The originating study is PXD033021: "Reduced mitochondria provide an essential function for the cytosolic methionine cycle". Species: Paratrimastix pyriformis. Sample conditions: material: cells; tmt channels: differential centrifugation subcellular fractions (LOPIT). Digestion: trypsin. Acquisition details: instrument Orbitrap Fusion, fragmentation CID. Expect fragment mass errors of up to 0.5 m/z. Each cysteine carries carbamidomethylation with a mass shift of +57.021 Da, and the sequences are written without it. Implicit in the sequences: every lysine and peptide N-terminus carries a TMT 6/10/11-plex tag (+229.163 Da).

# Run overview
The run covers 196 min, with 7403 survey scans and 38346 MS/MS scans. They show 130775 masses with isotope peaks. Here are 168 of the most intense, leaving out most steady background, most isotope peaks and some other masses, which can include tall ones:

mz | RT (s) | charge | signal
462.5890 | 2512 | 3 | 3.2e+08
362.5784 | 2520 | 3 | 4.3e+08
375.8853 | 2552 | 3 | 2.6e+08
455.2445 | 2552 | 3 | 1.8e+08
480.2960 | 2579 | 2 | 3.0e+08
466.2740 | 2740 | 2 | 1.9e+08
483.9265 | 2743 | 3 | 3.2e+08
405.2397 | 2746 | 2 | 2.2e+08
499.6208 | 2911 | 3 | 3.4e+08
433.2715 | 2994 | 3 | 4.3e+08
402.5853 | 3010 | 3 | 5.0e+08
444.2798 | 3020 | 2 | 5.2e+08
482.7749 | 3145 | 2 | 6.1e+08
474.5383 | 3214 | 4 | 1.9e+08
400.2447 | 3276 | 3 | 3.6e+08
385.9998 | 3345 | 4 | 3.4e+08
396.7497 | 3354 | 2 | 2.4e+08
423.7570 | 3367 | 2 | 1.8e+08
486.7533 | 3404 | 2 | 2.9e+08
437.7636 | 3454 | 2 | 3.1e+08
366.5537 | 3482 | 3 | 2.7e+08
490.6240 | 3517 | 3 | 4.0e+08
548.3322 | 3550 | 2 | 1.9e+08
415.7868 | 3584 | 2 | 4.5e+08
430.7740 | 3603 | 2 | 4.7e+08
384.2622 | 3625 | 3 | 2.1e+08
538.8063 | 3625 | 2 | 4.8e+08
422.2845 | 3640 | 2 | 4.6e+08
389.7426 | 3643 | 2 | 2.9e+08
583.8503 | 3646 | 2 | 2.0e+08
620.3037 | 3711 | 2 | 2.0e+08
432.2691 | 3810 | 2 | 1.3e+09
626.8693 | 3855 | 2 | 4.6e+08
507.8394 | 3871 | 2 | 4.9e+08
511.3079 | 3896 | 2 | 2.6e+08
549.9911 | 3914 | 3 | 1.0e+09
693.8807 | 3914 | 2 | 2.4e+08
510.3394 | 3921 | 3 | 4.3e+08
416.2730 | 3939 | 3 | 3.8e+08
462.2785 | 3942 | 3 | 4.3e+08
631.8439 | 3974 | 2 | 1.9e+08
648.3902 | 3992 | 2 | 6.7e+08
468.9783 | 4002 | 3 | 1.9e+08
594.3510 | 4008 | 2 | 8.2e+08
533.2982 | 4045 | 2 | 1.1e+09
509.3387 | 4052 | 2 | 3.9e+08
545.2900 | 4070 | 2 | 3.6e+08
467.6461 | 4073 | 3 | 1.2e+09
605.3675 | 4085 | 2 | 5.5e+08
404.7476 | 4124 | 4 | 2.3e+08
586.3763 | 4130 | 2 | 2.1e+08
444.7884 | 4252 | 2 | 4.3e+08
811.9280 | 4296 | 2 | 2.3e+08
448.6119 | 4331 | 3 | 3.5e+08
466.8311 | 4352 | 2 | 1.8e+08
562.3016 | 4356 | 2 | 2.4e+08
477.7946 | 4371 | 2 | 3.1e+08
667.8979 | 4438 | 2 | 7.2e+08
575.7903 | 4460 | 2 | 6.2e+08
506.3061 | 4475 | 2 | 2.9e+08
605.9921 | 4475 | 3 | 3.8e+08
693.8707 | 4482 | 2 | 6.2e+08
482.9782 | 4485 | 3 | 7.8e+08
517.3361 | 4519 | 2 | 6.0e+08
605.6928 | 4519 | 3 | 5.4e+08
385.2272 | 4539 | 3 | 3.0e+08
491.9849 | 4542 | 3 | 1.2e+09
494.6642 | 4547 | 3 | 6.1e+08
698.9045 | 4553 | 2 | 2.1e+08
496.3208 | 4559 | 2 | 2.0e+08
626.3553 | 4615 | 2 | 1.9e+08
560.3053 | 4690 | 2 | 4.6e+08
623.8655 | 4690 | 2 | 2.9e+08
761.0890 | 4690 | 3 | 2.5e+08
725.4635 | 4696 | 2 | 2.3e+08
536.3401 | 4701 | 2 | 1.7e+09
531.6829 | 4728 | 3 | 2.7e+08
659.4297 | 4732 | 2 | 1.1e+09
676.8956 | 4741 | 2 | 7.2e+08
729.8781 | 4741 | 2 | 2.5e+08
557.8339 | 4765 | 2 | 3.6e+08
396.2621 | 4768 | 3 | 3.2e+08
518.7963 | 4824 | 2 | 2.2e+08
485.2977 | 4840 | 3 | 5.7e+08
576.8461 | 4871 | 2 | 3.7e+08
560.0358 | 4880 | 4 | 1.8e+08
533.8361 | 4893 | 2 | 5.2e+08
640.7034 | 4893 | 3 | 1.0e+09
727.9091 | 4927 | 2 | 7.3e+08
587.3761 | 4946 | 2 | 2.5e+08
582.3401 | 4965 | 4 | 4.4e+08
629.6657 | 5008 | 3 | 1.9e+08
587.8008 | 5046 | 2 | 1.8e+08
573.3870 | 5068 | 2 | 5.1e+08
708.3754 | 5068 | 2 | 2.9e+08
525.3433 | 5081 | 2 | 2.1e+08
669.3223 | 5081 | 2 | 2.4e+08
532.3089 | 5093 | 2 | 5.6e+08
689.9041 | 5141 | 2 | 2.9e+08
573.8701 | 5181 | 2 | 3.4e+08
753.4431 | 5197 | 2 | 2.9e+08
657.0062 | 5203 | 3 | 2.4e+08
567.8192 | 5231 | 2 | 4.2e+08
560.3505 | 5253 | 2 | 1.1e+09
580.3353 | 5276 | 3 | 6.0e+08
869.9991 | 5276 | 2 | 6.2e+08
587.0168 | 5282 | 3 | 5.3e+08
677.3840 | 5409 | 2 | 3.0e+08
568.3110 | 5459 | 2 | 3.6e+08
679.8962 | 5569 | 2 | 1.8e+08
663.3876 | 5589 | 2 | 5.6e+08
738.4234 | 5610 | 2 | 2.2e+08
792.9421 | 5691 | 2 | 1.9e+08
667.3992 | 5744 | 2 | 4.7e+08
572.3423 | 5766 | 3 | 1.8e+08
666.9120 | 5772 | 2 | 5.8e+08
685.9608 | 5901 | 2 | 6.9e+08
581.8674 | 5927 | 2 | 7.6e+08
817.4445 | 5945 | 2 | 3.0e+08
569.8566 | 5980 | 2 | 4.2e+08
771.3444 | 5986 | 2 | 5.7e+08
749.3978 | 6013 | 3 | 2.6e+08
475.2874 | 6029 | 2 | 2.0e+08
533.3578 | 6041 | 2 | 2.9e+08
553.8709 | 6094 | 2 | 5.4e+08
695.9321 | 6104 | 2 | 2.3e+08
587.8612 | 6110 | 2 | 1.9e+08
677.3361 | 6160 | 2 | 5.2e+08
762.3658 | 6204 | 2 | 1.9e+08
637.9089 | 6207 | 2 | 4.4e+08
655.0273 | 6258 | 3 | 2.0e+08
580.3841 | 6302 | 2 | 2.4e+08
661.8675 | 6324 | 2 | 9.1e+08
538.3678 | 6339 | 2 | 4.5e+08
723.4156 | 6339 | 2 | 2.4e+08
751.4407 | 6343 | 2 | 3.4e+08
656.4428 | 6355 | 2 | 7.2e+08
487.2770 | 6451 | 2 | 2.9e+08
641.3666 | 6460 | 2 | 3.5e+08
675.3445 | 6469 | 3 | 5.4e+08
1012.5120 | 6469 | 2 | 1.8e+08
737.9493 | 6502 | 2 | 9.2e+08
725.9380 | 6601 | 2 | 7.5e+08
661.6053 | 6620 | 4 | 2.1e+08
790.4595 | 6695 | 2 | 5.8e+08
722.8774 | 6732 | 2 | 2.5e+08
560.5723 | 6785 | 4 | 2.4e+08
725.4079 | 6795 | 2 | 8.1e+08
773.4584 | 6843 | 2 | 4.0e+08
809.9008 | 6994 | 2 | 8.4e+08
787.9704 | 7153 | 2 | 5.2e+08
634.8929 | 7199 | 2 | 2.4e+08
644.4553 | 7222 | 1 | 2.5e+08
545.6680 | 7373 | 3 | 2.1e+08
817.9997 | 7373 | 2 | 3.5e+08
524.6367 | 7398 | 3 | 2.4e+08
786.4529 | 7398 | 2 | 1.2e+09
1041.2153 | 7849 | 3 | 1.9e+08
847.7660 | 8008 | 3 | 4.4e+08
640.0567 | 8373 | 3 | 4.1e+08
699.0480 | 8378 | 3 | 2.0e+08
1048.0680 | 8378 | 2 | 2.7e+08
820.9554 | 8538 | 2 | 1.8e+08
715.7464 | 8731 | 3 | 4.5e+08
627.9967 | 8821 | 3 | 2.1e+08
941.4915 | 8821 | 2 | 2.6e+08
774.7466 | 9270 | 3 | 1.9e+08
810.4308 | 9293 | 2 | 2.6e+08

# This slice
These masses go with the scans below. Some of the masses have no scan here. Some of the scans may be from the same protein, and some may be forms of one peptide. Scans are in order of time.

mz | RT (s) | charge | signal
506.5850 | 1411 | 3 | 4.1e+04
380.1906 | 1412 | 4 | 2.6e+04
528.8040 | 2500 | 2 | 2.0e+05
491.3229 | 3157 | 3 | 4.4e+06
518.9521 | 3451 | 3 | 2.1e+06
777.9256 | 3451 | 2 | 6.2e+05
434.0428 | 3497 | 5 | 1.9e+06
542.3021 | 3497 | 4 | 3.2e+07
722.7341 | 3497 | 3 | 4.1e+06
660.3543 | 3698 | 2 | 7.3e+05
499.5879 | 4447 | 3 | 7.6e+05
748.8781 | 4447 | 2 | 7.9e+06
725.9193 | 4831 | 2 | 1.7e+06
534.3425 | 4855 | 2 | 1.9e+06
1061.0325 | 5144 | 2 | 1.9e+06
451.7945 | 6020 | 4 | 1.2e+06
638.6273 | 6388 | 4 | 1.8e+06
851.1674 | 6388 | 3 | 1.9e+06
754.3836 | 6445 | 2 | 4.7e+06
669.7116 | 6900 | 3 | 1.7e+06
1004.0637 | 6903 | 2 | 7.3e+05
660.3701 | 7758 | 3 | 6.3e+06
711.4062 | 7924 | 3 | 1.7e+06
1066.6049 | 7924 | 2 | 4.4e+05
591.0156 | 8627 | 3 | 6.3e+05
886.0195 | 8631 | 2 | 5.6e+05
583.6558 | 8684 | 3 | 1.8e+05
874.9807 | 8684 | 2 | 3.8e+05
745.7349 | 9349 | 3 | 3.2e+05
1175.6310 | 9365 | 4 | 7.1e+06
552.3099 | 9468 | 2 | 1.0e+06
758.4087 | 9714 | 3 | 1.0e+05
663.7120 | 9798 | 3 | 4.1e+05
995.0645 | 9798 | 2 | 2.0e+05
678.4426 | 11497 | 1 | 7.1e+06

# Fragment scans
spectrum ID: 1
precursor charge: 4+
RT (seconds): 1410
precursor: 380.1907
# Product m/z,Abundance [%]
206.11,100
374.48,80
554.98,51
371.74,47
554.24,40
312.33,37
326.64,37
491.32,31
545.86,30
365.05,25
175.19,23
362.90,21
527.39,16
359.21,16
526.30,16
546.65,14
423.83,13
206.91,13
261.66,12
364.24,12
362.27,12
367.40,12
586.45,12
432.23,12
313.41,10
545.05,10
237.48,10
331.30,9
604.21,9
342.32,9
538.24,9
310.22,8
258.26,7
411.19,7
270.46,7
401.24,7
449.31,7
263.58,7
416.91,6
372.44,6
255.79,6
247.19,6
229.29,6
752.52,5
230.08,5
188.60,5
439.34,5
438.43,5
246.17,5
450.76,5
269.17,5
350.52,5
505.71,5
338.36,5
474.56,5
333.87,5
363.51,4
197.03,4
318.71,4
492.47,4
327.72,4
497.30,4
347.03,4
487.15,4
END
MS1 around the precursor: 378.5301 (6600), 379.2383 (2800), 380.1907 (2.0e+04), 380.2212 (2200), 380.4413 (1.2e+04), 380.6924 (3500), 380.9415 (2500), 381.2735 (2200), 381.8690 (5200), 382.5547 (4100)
Explained peaks: 206.11 y3^2, 554.24 b8^2, 312.33 y2, 326.64 b4^2, 175.19 y1, 526.30 y4, 432.23 b6^2, 604.21 b9^2, 538.24 b3, 401.24 b2, 752.52 y6
Proposed peptide: GNHNNPEDVHR
Certainty: 0.99
Close rivals: none in contention
From: Phosphotransferase enzyme family protein (PAPYR_2797, A0ABQ8US84)

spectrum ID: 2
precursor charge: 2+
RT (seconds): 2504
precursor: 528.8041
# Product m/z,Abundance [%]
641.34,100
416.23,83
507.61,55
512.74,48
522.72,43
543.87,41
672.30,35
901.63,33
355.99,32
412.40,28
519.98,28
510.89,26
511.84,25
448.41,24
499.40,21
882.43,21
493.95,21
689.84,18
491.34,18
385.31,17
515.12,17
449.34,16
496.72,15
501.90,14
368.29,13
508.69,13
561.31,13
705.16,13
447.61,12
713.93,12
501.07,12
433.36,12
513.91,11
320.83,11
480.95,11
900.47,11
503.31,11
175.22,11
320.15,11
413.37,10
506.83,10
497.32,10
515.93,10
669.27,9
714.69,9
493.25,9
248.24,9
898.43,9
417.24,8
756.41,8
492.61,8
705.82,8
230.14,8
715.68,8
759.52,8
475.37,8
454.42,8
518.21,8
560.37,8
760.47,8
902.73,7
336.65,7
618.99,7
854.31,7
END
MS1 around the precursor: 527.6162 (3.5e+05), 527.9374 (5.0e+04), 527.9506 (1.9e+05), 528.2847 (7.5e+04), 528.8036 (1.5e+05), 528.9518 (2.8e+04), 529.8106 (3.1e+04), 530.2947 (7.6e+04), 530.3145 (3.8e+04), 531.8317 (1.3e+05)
Explained peaks: 641.34 y5, 416.23 b2, 672.30 b4, 519.98 p-18^2, 882.43 b6, 385.31 y3, 175.22 y1, 417.24 b2+i, 756.41 y6
Proposed peptide: ADQQPLR
Certainty: 0.50
Close rivals: none in contention
From: Membrane protein YdfJ (PAPYR_6054, A0ABQ8UNB8), if the peptide is right

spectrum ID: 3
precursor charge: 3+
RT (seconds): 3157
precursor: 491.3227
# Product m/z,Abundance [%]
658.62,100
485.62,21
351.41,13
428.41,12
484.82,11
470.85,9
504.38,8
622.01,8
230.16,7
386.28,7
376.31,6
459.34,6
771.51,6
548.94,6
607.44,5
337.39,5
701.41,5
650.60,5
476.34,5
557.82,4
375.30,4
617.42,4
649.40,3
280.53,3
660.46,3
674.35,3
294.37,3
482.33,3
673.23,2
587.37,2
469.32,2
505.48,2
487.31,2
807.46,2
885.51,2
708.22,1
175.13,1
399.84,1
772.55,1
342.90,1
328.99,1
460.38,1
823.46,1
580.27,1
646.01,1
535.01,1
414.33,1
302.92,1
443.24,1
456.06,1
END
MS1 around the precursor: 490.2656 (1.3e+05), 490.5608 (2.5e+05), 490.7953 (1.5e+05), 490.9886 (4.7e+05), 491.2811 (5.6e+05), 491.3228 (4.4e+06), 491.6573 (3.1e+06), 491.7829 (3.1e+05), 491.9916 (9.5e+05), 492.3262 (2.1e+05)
Explained peaks: 485.62 p-18^3, 351.41 b2^2, 428.41 b4^2, 484.82 b5^2, 504.38 y2, 386.28 y5^2, 376.31 y1, 771.51 y5, 548.94 b6^2, 701.41 b2, 617.42 y3, 674.35 y4, 294.37 b1^2, 587.37 b1, 505.48 y2+i, 885.51 y6, 772.55 y5+i
Proposed peptide: KNPGLQK
Certainty: 0.99
Close rivals: none in contention
From: Uridylate kinase (PAPYR_3093, A0ABQ8UTF8)

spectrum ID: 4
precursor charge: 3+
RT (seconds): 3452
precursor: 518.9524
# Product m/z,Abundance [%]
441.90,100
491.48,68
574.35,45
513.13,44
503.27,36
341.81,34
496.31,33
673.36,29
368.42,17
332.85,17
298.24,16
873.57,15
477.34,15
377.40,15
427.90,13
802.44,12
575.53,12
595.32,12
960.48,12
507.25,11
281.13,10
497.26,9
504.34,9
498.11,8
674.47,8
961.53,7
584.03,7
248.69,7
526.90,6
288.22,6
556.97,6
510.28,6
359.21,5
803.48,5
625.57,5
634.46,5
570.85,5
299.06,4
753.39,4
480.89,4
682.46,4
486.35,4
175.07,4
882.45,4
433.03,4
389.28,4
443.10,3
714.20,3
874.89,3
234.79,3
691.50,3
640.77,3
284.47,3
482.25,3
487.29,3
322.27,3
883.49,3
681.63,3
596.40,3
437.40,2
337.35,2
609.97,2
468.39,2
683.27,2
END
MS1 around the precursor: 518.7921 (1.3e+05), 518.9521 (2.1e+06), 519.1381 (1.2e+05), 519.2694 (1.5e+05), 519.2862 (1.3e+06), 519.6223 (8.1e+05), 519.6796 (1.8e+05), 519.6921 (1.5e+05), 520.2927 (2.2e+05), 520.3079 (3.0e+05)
Explained peaks: 441.90 b6^2, 491.48 b7^2, 574.35 y5, 513.13 p-18^3, 503.27 y4, 341.81 b4^2, 496.31 b2, 673.36 y6, 332.85 b4-18^2, 298.24 b3^2, 873.57 y8, 377.40 b5^2, 802.44 y7, 575.53 y5+i, 595.32 b3, 960.48 y9, 497.26 b2+i, 504.34 y4+i, 674.47 y6+i, 961.53 y9+i, 526.90 b8^2, 288.22 y2, 359.21 b1, 803.48 y7+i, 634.46 b10^2, 753.39 b5, 480.89 y9^2, 682.46 b4, 175.07 y1, 882.45 b6, 389.28 y3, 883.49 b6+i, 596.40 b3+i, 437.40 y8^2, 337.35 y6^2, 683.27 b4+i
Proposed peptide: EHVSAEVANTIR
Certainty: 0.99
Close rivals: none in contention
From: Triosephosphate isomerase (TPI, A0SNX0)

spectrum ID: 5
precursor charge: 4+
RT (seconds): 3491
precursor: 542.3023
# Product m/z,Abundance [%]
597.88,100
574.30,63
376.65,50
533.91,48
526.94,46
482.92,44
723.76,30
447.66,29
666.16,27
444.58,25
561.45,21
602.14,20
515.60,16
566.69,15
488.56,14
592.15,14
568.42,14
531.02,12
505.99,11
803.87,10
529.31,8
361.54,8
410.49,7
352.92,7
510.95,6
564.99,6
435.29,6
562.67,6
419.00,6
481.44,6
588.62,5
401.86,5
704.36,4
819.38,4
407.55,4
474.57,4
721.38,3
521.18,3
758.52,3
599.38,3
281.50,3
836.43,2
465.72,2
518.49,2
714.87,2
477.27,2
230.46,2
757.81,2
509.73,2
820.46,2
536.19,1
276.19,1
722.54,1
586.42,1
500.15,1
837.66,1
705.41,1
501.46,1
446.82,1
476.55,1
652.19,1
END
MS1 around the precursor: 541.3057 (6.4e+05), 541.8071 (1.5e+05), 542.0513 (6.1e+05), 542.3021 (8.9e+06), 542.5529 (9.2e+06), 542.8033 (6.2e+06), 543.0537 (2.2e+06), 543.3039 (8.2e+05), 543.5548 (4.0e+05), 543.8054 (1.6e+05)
Explained peaks: 597.88 b14^3, 574.30 b13^3, 376.65 y1, 482.92 b11^3 or y6^2, 723.76 b11^2, 447.66 y2, 666.16 b10^2, 444.58 b10^3, 561.45 y3, 602.14 b9^2, 566.69 b8^2, 531.02 b7^2, 803.87 b12^2, 361.54 y4^2, 419.00 y5^2, 281.50 y3^2, 518.49 y7^2
Proposed peptide: IRPEVHVAAQDCNAK
Certainty: 0.99
Close rivals: none in contention
From: Triosephosphate isomerase (TPI, A0SNX0)

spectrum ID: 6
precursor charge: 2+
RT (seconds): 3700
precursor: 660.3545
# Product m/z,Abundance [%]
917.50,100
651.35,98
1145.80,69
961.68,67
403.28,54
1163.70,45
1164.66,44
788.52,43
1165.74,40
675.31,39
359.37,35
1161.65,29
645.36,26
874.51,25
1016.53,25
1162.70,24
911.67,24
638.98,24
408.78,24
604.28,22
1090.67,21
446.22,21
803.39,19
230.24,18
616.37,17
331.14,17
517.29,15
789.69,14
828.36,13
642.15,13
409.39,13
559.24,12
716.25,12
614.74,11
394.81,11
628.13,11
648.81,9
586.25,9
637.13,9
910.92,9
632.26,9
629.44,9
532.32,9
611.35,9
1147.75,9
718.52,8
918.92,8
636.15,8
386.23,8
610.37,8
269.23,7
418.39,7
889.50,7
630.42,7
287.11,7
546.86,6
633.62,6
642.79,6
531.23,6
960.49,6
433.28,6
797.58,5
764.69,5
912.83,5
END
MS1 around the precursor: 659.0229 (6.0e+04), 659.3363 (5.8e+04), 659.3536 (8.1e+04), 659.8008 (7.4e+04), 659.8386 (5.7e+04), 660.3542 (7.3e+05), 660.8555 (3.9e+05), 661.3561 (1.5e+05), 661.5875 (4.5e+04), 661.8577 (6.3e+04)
Explained peaks: 917.50 b7, 651.35 p-18^2, 1145.80 b9, 961.68 y9, 403.28 y3, 788.52 b6, 675.31 b5, 359.37 b1, 645.36 y5, 874.51 y8, 1016.53 b8, 604.28 b4, 446.22 b2, 803.39 y7, 331.14 a1, 517.29 b3, 789.69 b6+i, 716.25 y6, 586.25 b4-18, 532.32 y4, 386.23 y3-17, 418.39 a2, 889.50 a7, 287.11 y2-17
Proposed peptide: ESASALEVER
Certainty: 0.99
Close rivals: none in contention
From: Uncharacterized protein (PAPYR_5656, A0ABQ8UJS7)

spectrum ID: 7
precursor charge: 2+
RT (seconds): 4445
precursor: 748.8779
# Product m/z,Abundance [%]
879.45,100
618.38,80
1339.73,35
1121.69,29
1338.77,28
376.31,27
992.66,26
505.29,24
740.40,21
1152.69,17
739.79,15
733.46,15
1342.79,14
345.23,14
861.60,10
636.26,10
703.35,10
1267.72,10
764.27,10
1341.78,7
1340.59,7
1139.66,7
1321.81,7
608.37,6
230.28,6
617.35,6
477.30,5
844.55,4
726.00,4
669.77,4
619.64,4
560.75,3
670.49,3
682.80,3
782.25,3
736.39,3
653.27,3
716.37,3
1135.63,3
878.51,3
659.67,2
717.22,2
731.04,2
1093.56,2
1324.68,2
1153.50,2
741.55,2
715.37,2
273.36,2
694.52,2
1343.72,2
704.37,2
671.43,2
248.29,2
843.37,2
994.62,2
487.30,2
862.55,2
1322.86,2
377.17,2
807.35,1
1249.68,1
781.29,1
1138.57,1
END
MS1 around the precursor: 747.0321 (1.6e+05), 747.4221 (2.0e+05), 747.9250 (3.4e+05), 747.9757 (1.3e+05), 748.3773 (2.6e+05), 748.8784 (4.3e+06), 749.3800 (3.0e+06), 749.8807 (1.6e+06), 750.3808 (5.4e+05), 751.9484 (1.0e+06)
Explained peaks: 879.45 b5, 618.38 y3, 1121.69 b7, 376.31 y1, 992.66 y6, 505.29 b2 or y2, 1152.69 y7, 739.79 p-18^2, 733.46 y4, 345.23 b1, 861.60 y5, 636.26 b3, 764.27 b4, 608.37 a3, 477.30 a2, 844.55 y5-17, 736.39 a4, 716.37 y4-17, 1135.63 y7-17, 1093.56 a7, 1153.50 y7+i, 862.55 y5+i, 377.17 y1+i
Proposed peptide: DCMQDIEK
Certainty: 0.99
Close rivals: none in contention
From: Syntaxin of plants SYP7 (PAPYR_77, A0ABQ8UWP0)

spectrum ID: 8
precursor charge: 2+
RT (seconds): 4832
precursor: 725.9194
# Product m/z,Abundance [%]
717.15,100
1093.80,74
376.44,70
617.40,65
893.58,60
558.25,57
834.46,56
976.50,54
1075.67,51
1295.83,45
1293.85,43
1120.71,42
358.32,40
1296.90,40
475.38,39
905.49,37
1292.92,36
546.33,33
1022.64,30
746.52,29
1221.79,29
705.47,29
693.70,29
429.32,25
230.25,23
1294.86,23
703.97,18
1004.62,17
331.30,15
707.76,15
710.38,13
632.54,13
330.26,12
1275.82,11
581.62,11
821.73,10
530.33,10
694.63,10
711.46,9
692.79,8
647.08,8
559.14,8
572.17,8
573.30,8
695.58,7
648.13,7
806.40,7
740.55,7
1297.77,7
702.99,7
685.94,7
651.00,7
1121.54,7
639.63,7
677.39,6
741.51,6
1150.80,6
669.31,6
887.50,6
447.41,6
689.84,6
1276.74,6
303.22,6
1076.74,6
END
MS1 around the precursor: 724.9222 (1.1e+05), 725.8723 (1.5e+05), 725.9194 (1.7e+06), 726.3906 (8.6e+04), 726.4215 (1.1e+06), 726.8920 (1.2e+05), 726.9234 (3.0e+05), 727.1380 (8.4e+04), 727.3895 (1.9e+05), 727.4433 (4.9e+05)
Explained peaks: 717.15 p-18^2, 1093.80 y8, 376.44 y1, 617.40 y4, 893.58 y6, 558.25 b3, 834.46 b5, 976.50 b7, 1075.67 b8, 358.32 b1, 475.38 y2, 905.49 b6, 546.33 y3, 1022.64 y7, 746.52 y5, 705.47 b4, 429.32 b2, 1004.62 y7-18, 330.26 a1, 530.33 a3, 559.14 b3+i, 806.40 a5, 677.39 a4, 887.50 b6-18, 447.41 y6^2, 1076.74 b8+i
Proposed peptide: QAEFEAAVK
Certainty: 0.99
Close rivals: none in contention
From: Antibiotic biosynthesis monooxygenase (PAPYR_4720, A0ABQ8UKS2)

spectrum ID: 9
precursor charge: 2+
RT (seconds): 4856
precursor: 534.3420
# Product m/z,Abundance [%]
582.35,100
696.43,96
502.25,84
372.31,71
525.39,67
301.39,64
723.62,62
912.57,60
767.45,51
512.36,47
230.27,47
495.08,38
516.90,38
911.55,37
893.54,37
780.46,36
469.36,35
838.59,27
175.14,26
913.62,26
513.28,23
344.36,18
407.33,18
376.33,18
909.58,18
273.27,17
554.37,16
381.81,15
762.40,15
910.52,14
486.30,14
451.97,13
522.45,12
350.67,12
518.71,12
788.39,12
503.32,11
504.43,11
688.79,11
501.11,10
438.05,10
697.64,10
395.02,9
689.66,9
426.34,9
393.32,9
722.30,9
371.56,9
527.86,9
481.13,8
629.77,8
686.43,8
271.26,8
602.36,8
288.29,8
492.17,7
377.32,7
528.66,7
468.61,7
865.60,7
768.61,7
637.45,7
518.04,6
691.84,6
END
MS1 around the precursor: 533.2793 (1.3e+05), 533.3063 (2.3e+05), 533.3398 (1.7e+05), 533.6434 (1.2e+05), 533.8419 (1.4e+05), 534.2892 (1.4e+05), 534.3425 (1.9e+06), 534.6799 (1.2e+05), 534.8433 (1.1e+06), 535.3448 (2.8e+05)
Explained peaks: 582.35 b4, 696.43 y6, 372.31 b2, 525.39 p-18^2, 767.45 y7, 893.54 b7, 780.46 b6, 469.36 b3, 175.14 y1, 273.27 a1, 554.37 a4, 762.40 b6-18, 486.30 y4, 288.29 y2, 865.60 a7, 768.61 y7+i
Proposed peptide: AAPLPTLR
Certainty: 0.80
Close rivals: none in contention
From: 5'-3' exoribonuclease 1 (PAPYR_3247, A0ABQ8UN46), if the peptide is right

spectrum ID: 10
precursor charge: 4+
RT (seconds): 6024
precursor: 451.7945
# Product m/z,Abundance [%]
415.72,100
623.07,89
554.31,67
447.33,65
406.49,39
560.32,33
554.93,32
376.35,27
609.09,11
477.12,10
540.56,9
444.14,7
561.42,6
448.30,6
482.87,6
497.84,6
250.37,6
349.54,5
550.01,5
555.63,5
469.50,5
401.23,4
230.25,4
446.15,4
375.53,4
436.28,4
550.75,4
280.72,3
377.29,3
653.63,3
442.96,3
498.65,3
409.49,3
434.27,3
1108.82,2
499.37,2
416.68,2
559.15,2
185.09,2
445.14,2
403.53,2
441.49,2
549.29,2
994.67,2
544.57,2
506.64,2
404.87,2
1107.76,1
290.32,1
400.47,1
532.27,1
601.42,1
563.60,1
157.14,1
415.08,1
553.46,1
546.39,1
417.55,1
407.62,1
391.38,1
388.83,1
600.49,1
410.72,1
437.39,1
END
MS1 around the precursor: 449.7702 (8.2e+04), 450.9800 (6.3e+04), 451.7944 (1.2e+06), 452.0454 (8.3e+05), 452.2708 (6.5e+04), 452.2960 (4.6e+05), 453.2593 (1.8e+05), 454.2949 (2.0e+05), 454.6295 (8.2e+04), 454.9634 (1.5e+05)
Explained peaks: 415.72 b9^3, 623.07 b9^2, 554.31 b8^2, 447.33 y2, 560.32 y3, 376.35 y1, 477.12 b11^3, 561.42 y3+i, 448.30 y2+i, 497.84 b7^2, 250.37 b2^2, 555.63 y8^2, 469.50 b6^2, 280.72 y3^2, 377.29 y1+i, 653.63 y10^2, 434.27 y6^2, 499.37 b2, 994.67 b7, 1107.76 b8
Proposed peptide: LRPVLEGLHLAK
Certainty: 0.99
Close rivals: none in contention
From: NAD-dependent protein deacetylase Sirt2 (PAPYR_1070, A0ABQ8UTH4)

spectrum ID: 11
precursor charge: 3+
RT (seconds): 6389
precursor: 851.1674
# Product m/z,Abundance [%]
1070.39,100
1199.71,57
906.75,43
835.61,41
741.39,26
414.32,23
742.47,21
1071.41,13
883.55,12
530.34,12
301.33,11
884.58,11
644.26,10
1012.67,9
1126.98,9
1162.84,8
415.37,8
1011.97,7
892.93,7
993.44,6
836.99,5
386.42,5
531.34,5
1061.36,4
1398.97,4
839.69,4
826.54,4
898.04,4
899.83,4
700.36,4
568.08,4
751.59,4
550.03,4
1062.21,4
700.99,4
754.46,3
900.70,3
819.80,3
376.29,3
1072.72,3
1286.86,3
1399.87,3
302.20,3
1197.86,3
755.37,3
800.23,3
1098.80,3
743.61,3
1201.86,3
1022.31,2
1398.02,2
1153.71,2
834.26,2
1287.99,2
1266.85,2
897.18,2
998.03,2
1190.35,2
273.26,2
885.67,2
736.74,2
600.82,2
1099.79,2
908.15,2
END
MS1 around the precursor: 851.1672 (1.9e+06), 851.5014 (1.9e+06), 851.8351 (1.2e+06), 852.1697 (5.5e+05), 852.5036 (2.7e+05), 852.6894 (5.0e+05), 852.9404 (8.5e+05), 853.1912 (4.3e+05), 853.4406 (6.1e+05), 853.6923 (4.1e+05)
Explained peaks: 1199.71 y7, 741.39 y5, 414.32 b2, 883.55 b6, 530.34 y3, 301.33 b1, 644.26 y4, 531.34 y3+i, 700.36 y9^2, 754.46 b5, 376.29 y1, 1286.86 y8, 1098.80 y6, 1287.99 y8+i, 273.26 a1, 1099.79 y6+i
Proposed peptide: ALPGWEPTALSTKPNPGK
Certainty: 0.99
Close rivals: none in contention
From: USP domain-containing protein (PAPYR_7907, A0ABQ8UIY8)

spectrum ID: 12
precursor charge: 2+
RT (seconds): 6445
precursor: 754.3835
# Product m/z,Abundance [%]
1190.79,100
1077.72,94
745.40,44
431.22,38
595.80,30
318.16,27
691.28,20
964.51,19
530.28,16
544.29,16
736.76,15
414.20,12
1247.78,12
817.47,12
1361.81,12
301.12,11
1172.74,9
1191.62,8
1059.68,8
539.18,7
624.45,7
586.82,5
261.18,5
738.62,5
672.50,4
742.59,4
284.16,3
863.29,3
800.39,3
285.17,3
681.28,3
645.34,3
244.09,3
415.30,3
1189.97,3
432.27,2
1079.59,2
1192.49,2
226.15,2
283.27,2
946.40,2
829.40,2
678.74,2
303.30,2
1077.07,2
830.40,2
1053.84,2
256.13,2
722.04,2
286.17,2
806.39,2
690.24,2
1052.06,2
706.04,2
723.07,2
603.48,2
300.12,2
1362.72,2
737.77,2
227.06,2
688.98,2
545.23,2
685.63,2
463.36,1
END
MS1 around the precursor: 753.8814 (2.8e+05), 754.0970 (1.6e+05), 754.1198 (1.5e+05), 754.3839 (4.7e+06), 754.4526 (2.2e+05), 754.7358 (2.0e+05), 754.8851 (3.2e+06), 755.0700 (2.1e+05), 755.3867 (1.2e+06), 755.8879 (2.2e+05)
Explained peaks: 1190.79 b9, 1077.72 b8, 745.40 p-18^2, 431.22 y4, 318.16 y3, 691.28 b4, 964.51 y9 or b7, 544.29 y5 or b3, 414.20 y4-17, 1247.78 b10, 817.47 y8, 1361.81 b11, 301.12 y3-17, 1172.74 b9-18, 1191.62 b9+i, 1059.68 b8-18, 261.18 y2, 863.29 b6, 800.39 y8-17, 645.34 y6, 244.09 y2-17, 432.27 y4+i, 1362.72 b11+i
Proposed peptide: GQEFN(deam)GTIIGNQ
Certainty: 0.99
Close rivals: none in contention
From: Uridylate kinase (PAPYR_3093, A0ABQ8UTF8)

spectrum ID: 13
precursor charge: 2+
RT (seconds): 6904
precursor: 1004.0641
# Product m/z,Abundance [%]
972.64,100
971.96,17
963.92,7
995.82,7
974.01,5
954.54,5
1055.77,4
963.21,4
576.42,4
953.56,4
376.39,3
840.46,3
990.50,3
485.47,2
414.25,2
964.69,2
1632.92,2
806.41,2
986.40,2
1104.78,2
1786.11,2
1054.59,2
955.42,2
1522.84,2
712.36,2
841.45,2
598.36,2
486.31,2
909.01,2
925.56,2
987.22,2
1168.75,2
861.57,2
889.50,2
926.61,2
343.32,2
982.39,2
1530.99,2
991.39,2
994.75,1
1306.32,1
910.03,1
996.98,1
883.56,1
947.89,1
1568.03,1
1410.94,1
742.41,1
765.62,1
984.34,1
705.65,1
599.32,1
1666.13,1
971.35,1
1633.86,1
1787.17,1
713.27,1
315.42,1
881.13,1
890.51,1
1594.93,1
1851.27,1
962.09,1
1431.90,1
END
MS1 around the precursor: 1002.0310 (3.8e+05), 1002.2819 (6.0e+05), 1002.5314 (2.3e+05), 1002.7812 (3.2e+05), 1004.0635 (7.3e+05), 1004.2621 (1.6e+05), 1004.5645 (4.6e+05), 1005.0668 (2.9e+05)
Explained peaks: 576.42 y3, 376.39 y1, 840.46 b6, 485.47 b3, 414.25 b2, 806.41 y5, 841.45 b6+i
Proposed peptide: LAALNQLTM(ox)TEAEK
Certainty: 0.90
Close rivals: none in contention
From: Syntaxin of plants SYP7 (PAPYR_77, A0ABQ8UWP0)

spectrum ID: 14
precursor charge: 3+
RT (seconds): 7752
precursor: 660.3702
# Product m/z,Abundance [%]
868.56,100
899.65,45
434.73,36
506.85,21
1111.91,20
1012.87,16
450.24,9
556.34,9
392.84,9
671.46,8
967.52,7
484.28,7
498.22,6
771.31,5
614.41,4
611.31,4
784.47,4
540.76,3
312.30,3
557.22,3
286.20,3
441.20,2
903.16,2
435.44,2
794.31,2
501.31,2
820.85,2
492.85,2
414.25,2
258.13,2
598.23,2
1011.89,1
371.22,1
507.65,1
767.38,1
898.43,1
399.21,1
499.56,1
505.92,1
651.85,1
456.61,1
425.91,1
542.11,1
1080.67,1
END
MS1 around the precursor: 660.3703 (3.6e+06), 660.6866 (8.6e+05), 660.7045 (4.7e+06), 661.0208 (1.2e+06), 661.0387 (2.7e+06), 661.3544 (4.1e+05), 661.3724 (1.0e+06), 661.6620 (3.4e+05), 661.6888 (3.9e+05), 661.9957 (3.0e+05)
Explained peaks: 868.56 y7, 899.65 b7, 434.73 y7^2, 506.85 b8^2, 1111.91 b9, 1012.87 b8, 450.24 y12-18^3 or b7^2, 556.34 b9^2, 392.84 b6^2, 671.46 b5, 967.52 y8, 484.28 y8^2, 498.22 y4, 771.31 y6, 614.41 b4, 611.31 y5, 784.47 b6, 540.76 y9^2, 312.30 y2, 441.20 y3, 903.16 b15^2
Proposed peptide: ALSLGLDIVPCIGEHR
Certainty: 0.99
Close rivals: none in contention
From: Triosephosphate isomerase (TPI, A0SNX0)

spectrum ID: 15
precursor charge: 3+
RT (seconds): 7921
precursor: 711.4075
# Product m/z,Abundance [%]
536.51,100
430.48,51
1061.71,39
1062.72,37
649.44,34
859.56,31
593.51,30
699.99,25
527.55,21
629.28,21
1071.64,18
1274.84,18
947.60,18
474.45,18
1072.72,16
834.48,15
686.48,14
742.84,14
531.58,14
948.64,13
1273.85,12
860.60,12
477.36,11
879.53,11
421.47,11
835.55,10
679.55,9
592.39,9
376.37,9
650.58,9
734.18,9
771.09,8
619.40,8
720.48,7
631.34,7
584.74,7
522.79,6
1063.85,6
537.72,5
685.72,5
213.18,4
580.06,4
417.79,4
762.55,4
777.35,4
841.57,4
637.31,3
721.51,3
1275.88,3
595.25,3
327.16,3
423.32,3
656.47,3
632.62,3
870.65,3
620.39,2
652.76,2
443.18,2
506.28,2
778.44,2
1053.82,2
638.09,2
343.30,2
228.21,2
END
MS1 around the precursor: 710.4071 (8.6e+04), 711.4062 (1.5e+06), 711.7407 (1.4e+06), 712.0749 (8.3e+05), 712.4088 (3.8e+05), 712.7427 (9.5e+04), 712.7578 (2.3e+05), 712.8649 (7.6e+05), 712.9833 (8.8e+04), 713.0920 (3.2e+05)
Explained peaks: 536.51 y8^2, 430.48 y6^2, 1061.71 b8, 649.44 y4, 859.56 y6, 593.51 y9^2, 527.55 y8-18^2, 1071.64 y8, 947.60 b7, 474.45 b7^2, 834.48 b6, 742.84 b12^2, 531.58 b8^2, 948.64 b7+i, 1273.85 b10, 860.60 y6+i, 477.36 y2, 835.55 b6+i, 592.39 y3, 376.37 y1, 650.58 y4+i, 771.09 b13^2, 619.40 b3, 720.48 b4, 631.34 y4-18, 580.06 b9^2, 762.55 y5, 841.57 y6-18, 637.31 b10^2, 721.51 b4+i, 620.39 b3+i, 506.28 b2, 343.30 b1
Proposed peptide: IYLTGGLNPDPLGDTK
Certainty: 0.99
Close rivals: none in contention
From: EGF-like domain-containing protein (PAPYR_3541, A0ABQ8ULU9)

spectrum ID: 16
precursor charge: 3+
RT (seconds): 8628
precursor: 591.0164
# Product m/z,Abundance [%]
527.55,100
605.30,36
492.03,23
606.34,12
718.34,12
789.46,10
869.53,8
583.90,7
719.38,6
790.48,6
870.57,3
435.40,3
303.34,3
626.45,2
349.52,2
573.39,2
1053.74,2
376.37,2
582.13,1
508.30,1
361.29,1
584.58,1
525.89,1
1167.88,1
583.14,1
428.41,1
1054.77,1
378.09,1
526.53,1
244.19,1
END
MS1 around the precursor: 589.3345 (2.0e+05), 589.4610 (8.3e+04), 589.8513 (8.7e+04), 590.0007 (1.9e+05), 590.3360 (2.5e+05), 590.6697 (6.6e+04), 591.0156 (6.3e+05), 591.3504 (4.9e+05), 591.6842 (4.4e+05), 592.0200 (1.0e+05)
Explained peaks: 527.55 b9^2, 605.30 y5, 492.03 b8^2, 606.34 y5+i, 718.34 y6, 789.46 y7, 869.53 b7, 583.90 b10^2, 719.38 y6+i, 790.48 y7+i, 870.57 b7+i, 435.40 b7^2, 303.34 y5^2, 626.45 b4, 1053.74 b9, 508.30 y4, 1054.77 b9+i
Proposed peptide: VVVVAGDLALPFGER
Certainty: 0.99
Close rivals: none in contention
From: 5'-3' exoribonuclease 1 (PAPYR_3247, A0ABQ8UN46)

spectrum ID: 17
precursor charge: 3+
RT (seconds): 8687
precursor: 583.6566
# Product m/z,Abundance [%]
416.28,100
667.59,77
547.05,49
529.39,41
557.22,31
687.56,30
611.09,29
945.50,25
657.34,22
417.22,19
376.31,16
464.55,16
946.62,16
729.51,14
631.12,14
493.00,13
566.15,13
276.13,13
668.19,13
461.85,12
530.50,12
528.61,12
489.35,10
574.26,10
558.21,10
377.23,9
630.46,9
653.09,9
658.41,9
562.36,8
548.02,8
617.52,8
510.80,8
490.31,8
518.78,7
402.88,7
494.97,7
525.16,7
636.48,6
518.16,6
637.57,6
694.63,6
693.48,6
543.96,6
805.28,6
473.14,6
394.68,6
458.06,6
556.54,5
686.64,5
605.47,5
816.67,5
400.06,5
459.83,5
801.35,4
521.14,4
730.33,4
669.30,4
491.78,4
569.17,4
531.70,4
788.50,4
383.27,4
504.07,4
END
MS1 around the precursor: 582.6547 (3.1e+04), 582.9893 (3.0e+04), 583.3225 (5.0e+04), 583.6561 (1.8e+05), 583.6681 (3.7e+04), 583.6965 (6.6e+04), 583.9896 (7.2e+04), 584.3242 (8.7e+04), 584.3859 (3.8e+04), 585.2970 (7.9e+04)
Explained peaks: 416.28 y4 or b1, 667.59 y12^2 or b9^2, 547.05 b7^2, 529.39 y5 or b2, 611.09 y11^2 or b8^2, 945.50 b6, 657.34 y6, 464.55 b6-18^2, 946.62 b6+i, 729.51 b4, 658.41 y6+i, 510.80 y9^2, 402.88 y7^2, 816.67 b5, 730.33 b4+i
Proposed peptide: WLSISEFQIPGSR
Certainty: 0.99
Close rivals: none in contention
From: Membrane protein YdfJ (PAPYR_6054, A0ABQ8UNB8)

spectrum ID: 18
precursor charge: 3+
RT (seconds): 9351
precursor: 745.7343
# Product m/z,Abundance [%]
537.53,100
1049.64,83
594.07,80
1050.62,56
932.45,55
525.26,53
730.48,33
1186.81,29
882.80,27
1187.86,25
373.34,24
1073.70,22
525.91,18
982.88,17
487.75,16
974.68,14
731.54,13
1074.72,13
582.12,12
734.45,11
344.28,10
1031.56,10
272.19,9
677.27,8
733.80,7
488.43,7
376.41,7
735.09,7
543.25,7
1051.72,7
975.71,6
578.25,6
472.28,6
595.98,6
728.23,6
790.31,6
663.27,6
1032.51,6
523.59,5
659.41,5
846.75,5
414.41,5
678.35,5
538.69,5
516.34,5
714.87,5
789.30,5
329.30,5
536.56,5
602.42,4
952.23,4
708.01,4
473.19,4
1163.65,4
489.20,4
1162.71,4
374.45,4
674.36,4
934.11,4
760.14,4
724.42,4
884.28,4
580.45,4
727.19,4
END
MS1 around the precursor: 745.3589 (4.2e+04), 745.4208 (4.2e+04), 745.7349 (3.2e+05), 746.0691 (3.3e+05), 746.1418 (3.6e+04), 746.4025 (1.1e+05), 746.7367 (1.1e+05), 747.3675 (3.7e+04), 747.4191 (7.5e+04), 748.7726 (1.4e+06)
Explained peaks: 537.53 b8^2, 1049.64 y9, 594.07 b9^2, 1050.62 y9+i, 932.45 b15^2, 525.26 y9^2, 730.48 b5, 1186.81 b9, 882.80 b14^2, 1187.86 b9+i, 373.34 y3, 1073.70 b8, 982.88 b16^2, 974.68 b7, 731.54 b5+i, 1074.72 b8+i, 582.12 y10^2, 272.19 y2, 975.71 b7+i, 659.41 b4, 602.42 b3, 1162.71 y10, 374.45 y3+i
Proposed peptide: LCVGAPFVIPYDMAVTPR
Certainty: 0.99
Close rivals: none in contention
From: 5'-3' exoribonuclease 1 (PAPYR_3247, A0ABQ8UN46)

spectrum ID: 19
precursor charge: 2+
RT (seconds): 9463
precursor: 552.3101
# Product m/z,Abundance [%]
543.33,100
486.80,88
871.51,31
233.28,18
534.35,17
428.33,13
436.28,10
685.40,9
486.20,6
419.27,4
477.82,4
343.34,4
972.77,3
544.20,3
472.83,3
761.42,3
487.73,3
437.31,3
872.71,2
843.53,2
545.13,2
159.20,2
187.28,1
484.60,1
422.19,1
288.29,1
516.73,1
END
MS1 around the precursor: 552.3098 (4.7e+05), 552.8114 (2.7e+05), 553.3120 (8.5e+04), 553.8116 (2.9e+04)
Explained peaks: nothing assigned
Proposed peptide: unidentified

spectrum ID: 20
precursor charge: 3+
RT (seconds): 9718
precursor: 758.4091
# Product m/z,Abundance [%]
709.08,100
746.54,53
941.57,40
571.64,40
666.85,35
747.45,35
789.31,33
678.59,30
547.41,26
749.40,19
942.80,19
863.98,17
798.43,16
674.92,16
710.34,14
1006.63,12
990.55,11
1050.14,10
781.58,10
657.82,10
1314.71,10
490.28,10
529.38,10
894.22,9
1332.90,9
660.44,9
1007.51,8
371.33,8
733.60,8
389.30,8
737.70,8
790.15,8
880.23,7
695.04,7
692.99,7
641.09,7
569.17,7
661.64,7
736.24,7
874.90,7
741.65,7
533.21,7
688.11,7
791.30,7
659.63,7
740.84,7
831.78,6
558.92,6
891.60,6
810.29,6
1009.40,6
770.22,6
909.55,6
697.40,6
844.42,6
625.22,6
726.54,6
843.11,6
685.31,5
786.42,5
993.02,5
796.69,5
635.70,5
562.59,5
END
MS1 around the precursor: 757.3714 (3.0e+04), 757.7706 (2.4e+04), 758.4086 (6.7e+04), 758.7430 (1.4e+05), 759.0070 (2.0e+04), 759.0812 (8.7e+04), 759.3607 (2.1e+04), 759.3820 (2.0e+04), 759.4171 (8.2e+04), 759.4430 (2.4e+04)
Explained peaks: 746.54 y13^2, 941.57 b6, 571.64 b3, 666.85 y12^2, 789.31 b12-18^2, 678.59 y6, 547.41 y5, 863.98 b13^2, 798.43 b12^2, 990.55 b16-18^2, 1050.14 b17^2, 781.58 b5, 657.82 y12-18^2, 1314.71 y12-18, 490.28 y4, 529.38 y5-18, 1332.90 y12, 660.44 y6-18, 371.33 y3-18, 389.30 y3, 641.09 b9^2
Proposed peptide: ELVPLCPIEDSLMGTLTR
Certainty: 0.99
Close rivals: none in contention
From: Uncharacterized protein (PAPYR_10259, A0ABQ8U979)

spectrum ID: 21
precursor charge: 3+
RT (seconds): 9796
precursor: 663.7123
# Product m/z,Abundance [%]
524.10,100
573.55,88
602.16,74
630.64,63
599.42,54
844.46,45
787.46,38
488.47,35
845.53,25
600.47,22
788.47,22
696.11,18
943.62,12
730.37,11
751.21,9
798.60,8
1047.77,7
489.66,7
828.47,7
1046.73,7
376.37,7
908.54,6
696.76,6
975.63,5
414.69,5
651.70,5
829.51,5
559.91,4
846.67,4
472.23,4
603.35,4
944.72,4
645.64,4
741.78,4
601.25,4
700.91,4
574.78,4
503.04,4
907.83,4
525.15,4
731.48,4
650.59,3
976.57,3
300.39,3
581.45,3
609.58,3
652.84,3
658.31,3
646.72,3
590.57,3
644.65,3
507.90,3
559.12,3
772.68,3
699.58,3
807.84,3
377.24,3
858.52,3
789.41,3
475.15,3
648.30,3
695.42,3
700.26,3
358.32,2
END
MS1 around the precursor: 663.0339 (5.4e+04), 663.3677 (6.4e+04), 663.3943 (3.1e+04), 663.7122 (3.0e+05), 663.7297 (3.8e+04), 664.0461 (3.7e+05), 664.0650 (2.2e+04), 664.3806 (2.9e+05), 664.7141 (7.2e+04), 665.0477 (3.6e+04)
Explained peaks: 524.10 b8^2, 573.55 b9^2, 602.16 b10^2, 630.64 b11^2, 599.42 y5, 844.46 y8, 787.46 y7, 488.47 b7^2, 845.53 y8+i, 600.47 y5+i, 696.11 b12^2, 943.62 y9, 730.37 y6, 828.47 b6, 1046.73 b8, 975.63 b7, 829.51 b6+i, 944.72 y9+i, 731.48 y6+i, 976.57 b7+i, 507.90 y10^2
Proposed peptide: ALFGPLFAVGGMPEVVR
Certainty: 0.99
Close rivals: none in contention
From: 5'-3' exoribonuclease 1 (PAPYR_3247, A0ABQ8UN46)

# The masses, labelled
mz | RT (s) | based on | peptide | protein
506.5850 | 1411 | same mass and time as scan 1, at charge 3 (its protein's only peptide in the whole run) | GNHNNPEDVHR | Phosphotransferase enzyme family protein (A0ABQ8US84) (rests on one peptide)
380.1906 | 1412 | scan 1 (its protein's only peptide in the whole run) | GNHNNPEDVHR | Phosphotransferase enzyme family protein (A0ABQ8US84) (rests on one peptide)
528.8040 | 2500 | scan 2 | ADQQPLR (only a guess) | Membrane protein YdfJ (A0ABQ8UNB8), if the peptide is right
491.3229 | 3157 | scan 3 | KNPGLQK | Uridylate kinase (A0ABQ8UTF8)
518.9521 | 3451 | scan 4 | EHVSAEVANTIR | TPI
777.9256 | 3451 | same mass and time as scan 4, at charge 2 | EHVSAEVANTIR | TPI
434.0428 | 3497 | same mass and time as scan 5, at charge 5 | IRPEVHVAAQDCNAK | TPI
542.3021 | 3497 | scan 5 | IRPEVHVAAQDCNAK | TPI
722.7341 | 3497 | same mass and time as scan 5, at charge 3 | IRPEVHVAAQDCNAK | TPI
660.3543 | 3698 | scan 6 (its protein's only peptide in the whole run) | ESASALEVER | Uncharacterized protein (A0ABQ8UJS7) (rests on one peptide)
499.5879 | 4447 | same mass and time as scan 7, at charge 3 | DCMQDIEK | Syntaxin of plants SYP7 (A0ABQ8UWP0)
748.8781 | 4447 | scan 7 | DCMQDIEK | Syntaxin of plants SYP7 (A0ABQ8UWP0)
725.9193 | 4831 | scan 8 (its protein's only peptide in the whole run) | QAEFEAAVK | Antibiotic biosynthesis monooxygenase (A0ABQ8UKS2) (rests on one peptide)
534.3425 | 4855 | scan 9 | AAPLPTLR (uncertain) | 5'-3' exoribonuclease 1 (A0ABQ8UN46), if the peptide is right
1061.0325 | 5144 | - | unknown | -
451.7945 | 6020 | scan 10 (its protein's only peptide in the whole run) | LRPVLEGLHLAK | NAD-dependent protein deacetylase Sirt2 (A0ABQ8UTH4) (rests on one peptide)
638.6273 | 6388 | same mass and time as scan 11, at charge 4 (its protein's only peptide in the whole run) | ALPGWEPTALSTKPNPGK | USP domain-containing protein (A0ABQ8UIY8) (rests on one peptide)
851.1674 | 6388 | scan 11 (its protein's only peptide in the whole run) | ALPGWEPTALSTKPNPGK | USP domain-containing protein (A0ABQ8UIY8) (rests on one peptide)
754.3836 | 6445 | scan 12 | GQEFN(deam)GTIIGNQ | Uridylate kinase (A0ABQ8UTF8)
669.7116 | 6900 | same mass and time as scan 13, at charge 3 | LAALNQLTM(ox)TEAEK | Syntaxin of plants SYP7 (A0ABQ8UWP0)
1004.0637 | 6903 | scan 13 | LAALNQLTM(ox)TEAEK | Syntaxin of plants SYP7 (A0ABQ8UWP0)
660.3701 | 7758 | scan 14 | ALSLGLDIVPCIGEHR | TPI
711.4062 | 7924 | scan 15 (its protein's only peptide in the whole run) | IYLTGGLNPDPLGDTK | EGF-like domain-containing protein (A0ABQ8ULU9) (rests on one peptide)
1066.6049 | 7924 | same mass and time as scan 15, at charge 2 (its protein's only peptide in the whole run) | IYLTGGLNPDPLGDTK | EGF-like domain-containing protein (A0ABQ8ULU9) (rests on one peptide)
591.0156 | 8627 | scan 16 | VVVVAGDLALPFGER | 5'-3' exoribonuclease 1 (A0ABQ8UN46)
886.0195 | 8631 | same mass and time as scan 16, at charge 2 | VVVVAGDLALPFGER | 5'-3' exoribonuclease 1 (A0ABQ8UN46)
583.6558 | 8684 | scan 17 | WLSISEFQIPGSR | Membrane protein YdfJ (A0ABQ8UNB8)
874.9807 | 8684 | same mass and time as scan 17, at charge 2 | WLSISEFQIPGSR | Membrane protein YdfJ (A0ABQ8UNB8)
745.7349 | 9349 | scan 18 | LCVGAPFVIPYDMAVTPR | 5'-3' exoribonuclease 1 (A0ABQ8UN46)
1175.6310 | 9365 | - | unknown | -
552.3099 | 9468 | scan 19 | unknown | -
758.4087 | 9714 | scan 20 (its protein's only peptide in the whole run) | ELVPLCPIEDSLMGTLTR | Uncharacterized protein (A0ABQ8U979) (rests on one peptide)
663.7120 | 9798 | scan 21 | ALFGPLFAVGGMPEVVR | 5'-3' exoribonuclease 1 (A0ABQ8UN46)
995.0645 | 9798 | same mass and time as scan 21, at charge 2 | ALFGPLFAVGGMPEVVR | 5'-3' exoribonuclease 1 (A0ABQ8UN46)
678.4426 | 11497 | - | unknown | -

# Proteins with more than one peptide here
- Scans 3 and 12: 2 peptides of Uridylate kinase (PAPYR_3093, A0ABQ8UTF8). These scans cover residues 157-163 and 220-231 of its 231 residues.
- Scans 4, 5 and 14: 3 peptides of Triosephosphate isomerase (TPI, A0SNX0). These scans cover residues 58-72, 119-134 and 197-208 of its 256 residues.
- Scans 7 and 13: 2 peptides of Syntaxin of plants SYP7 (PAPYR_77, A0ABQ8UWP0). These scans cover residues 14-27 and 86-93 of its 333 residues.
- Scans 16, 18 and 21: 3 peptides of 5'-3' exoribonuclease 1 (PAPYR_3247, A0ABQ8UN46). These scans cover residues 588-604, 789-806 and 1275-1289 of its 1953 residues. Scan 9 may belong here too.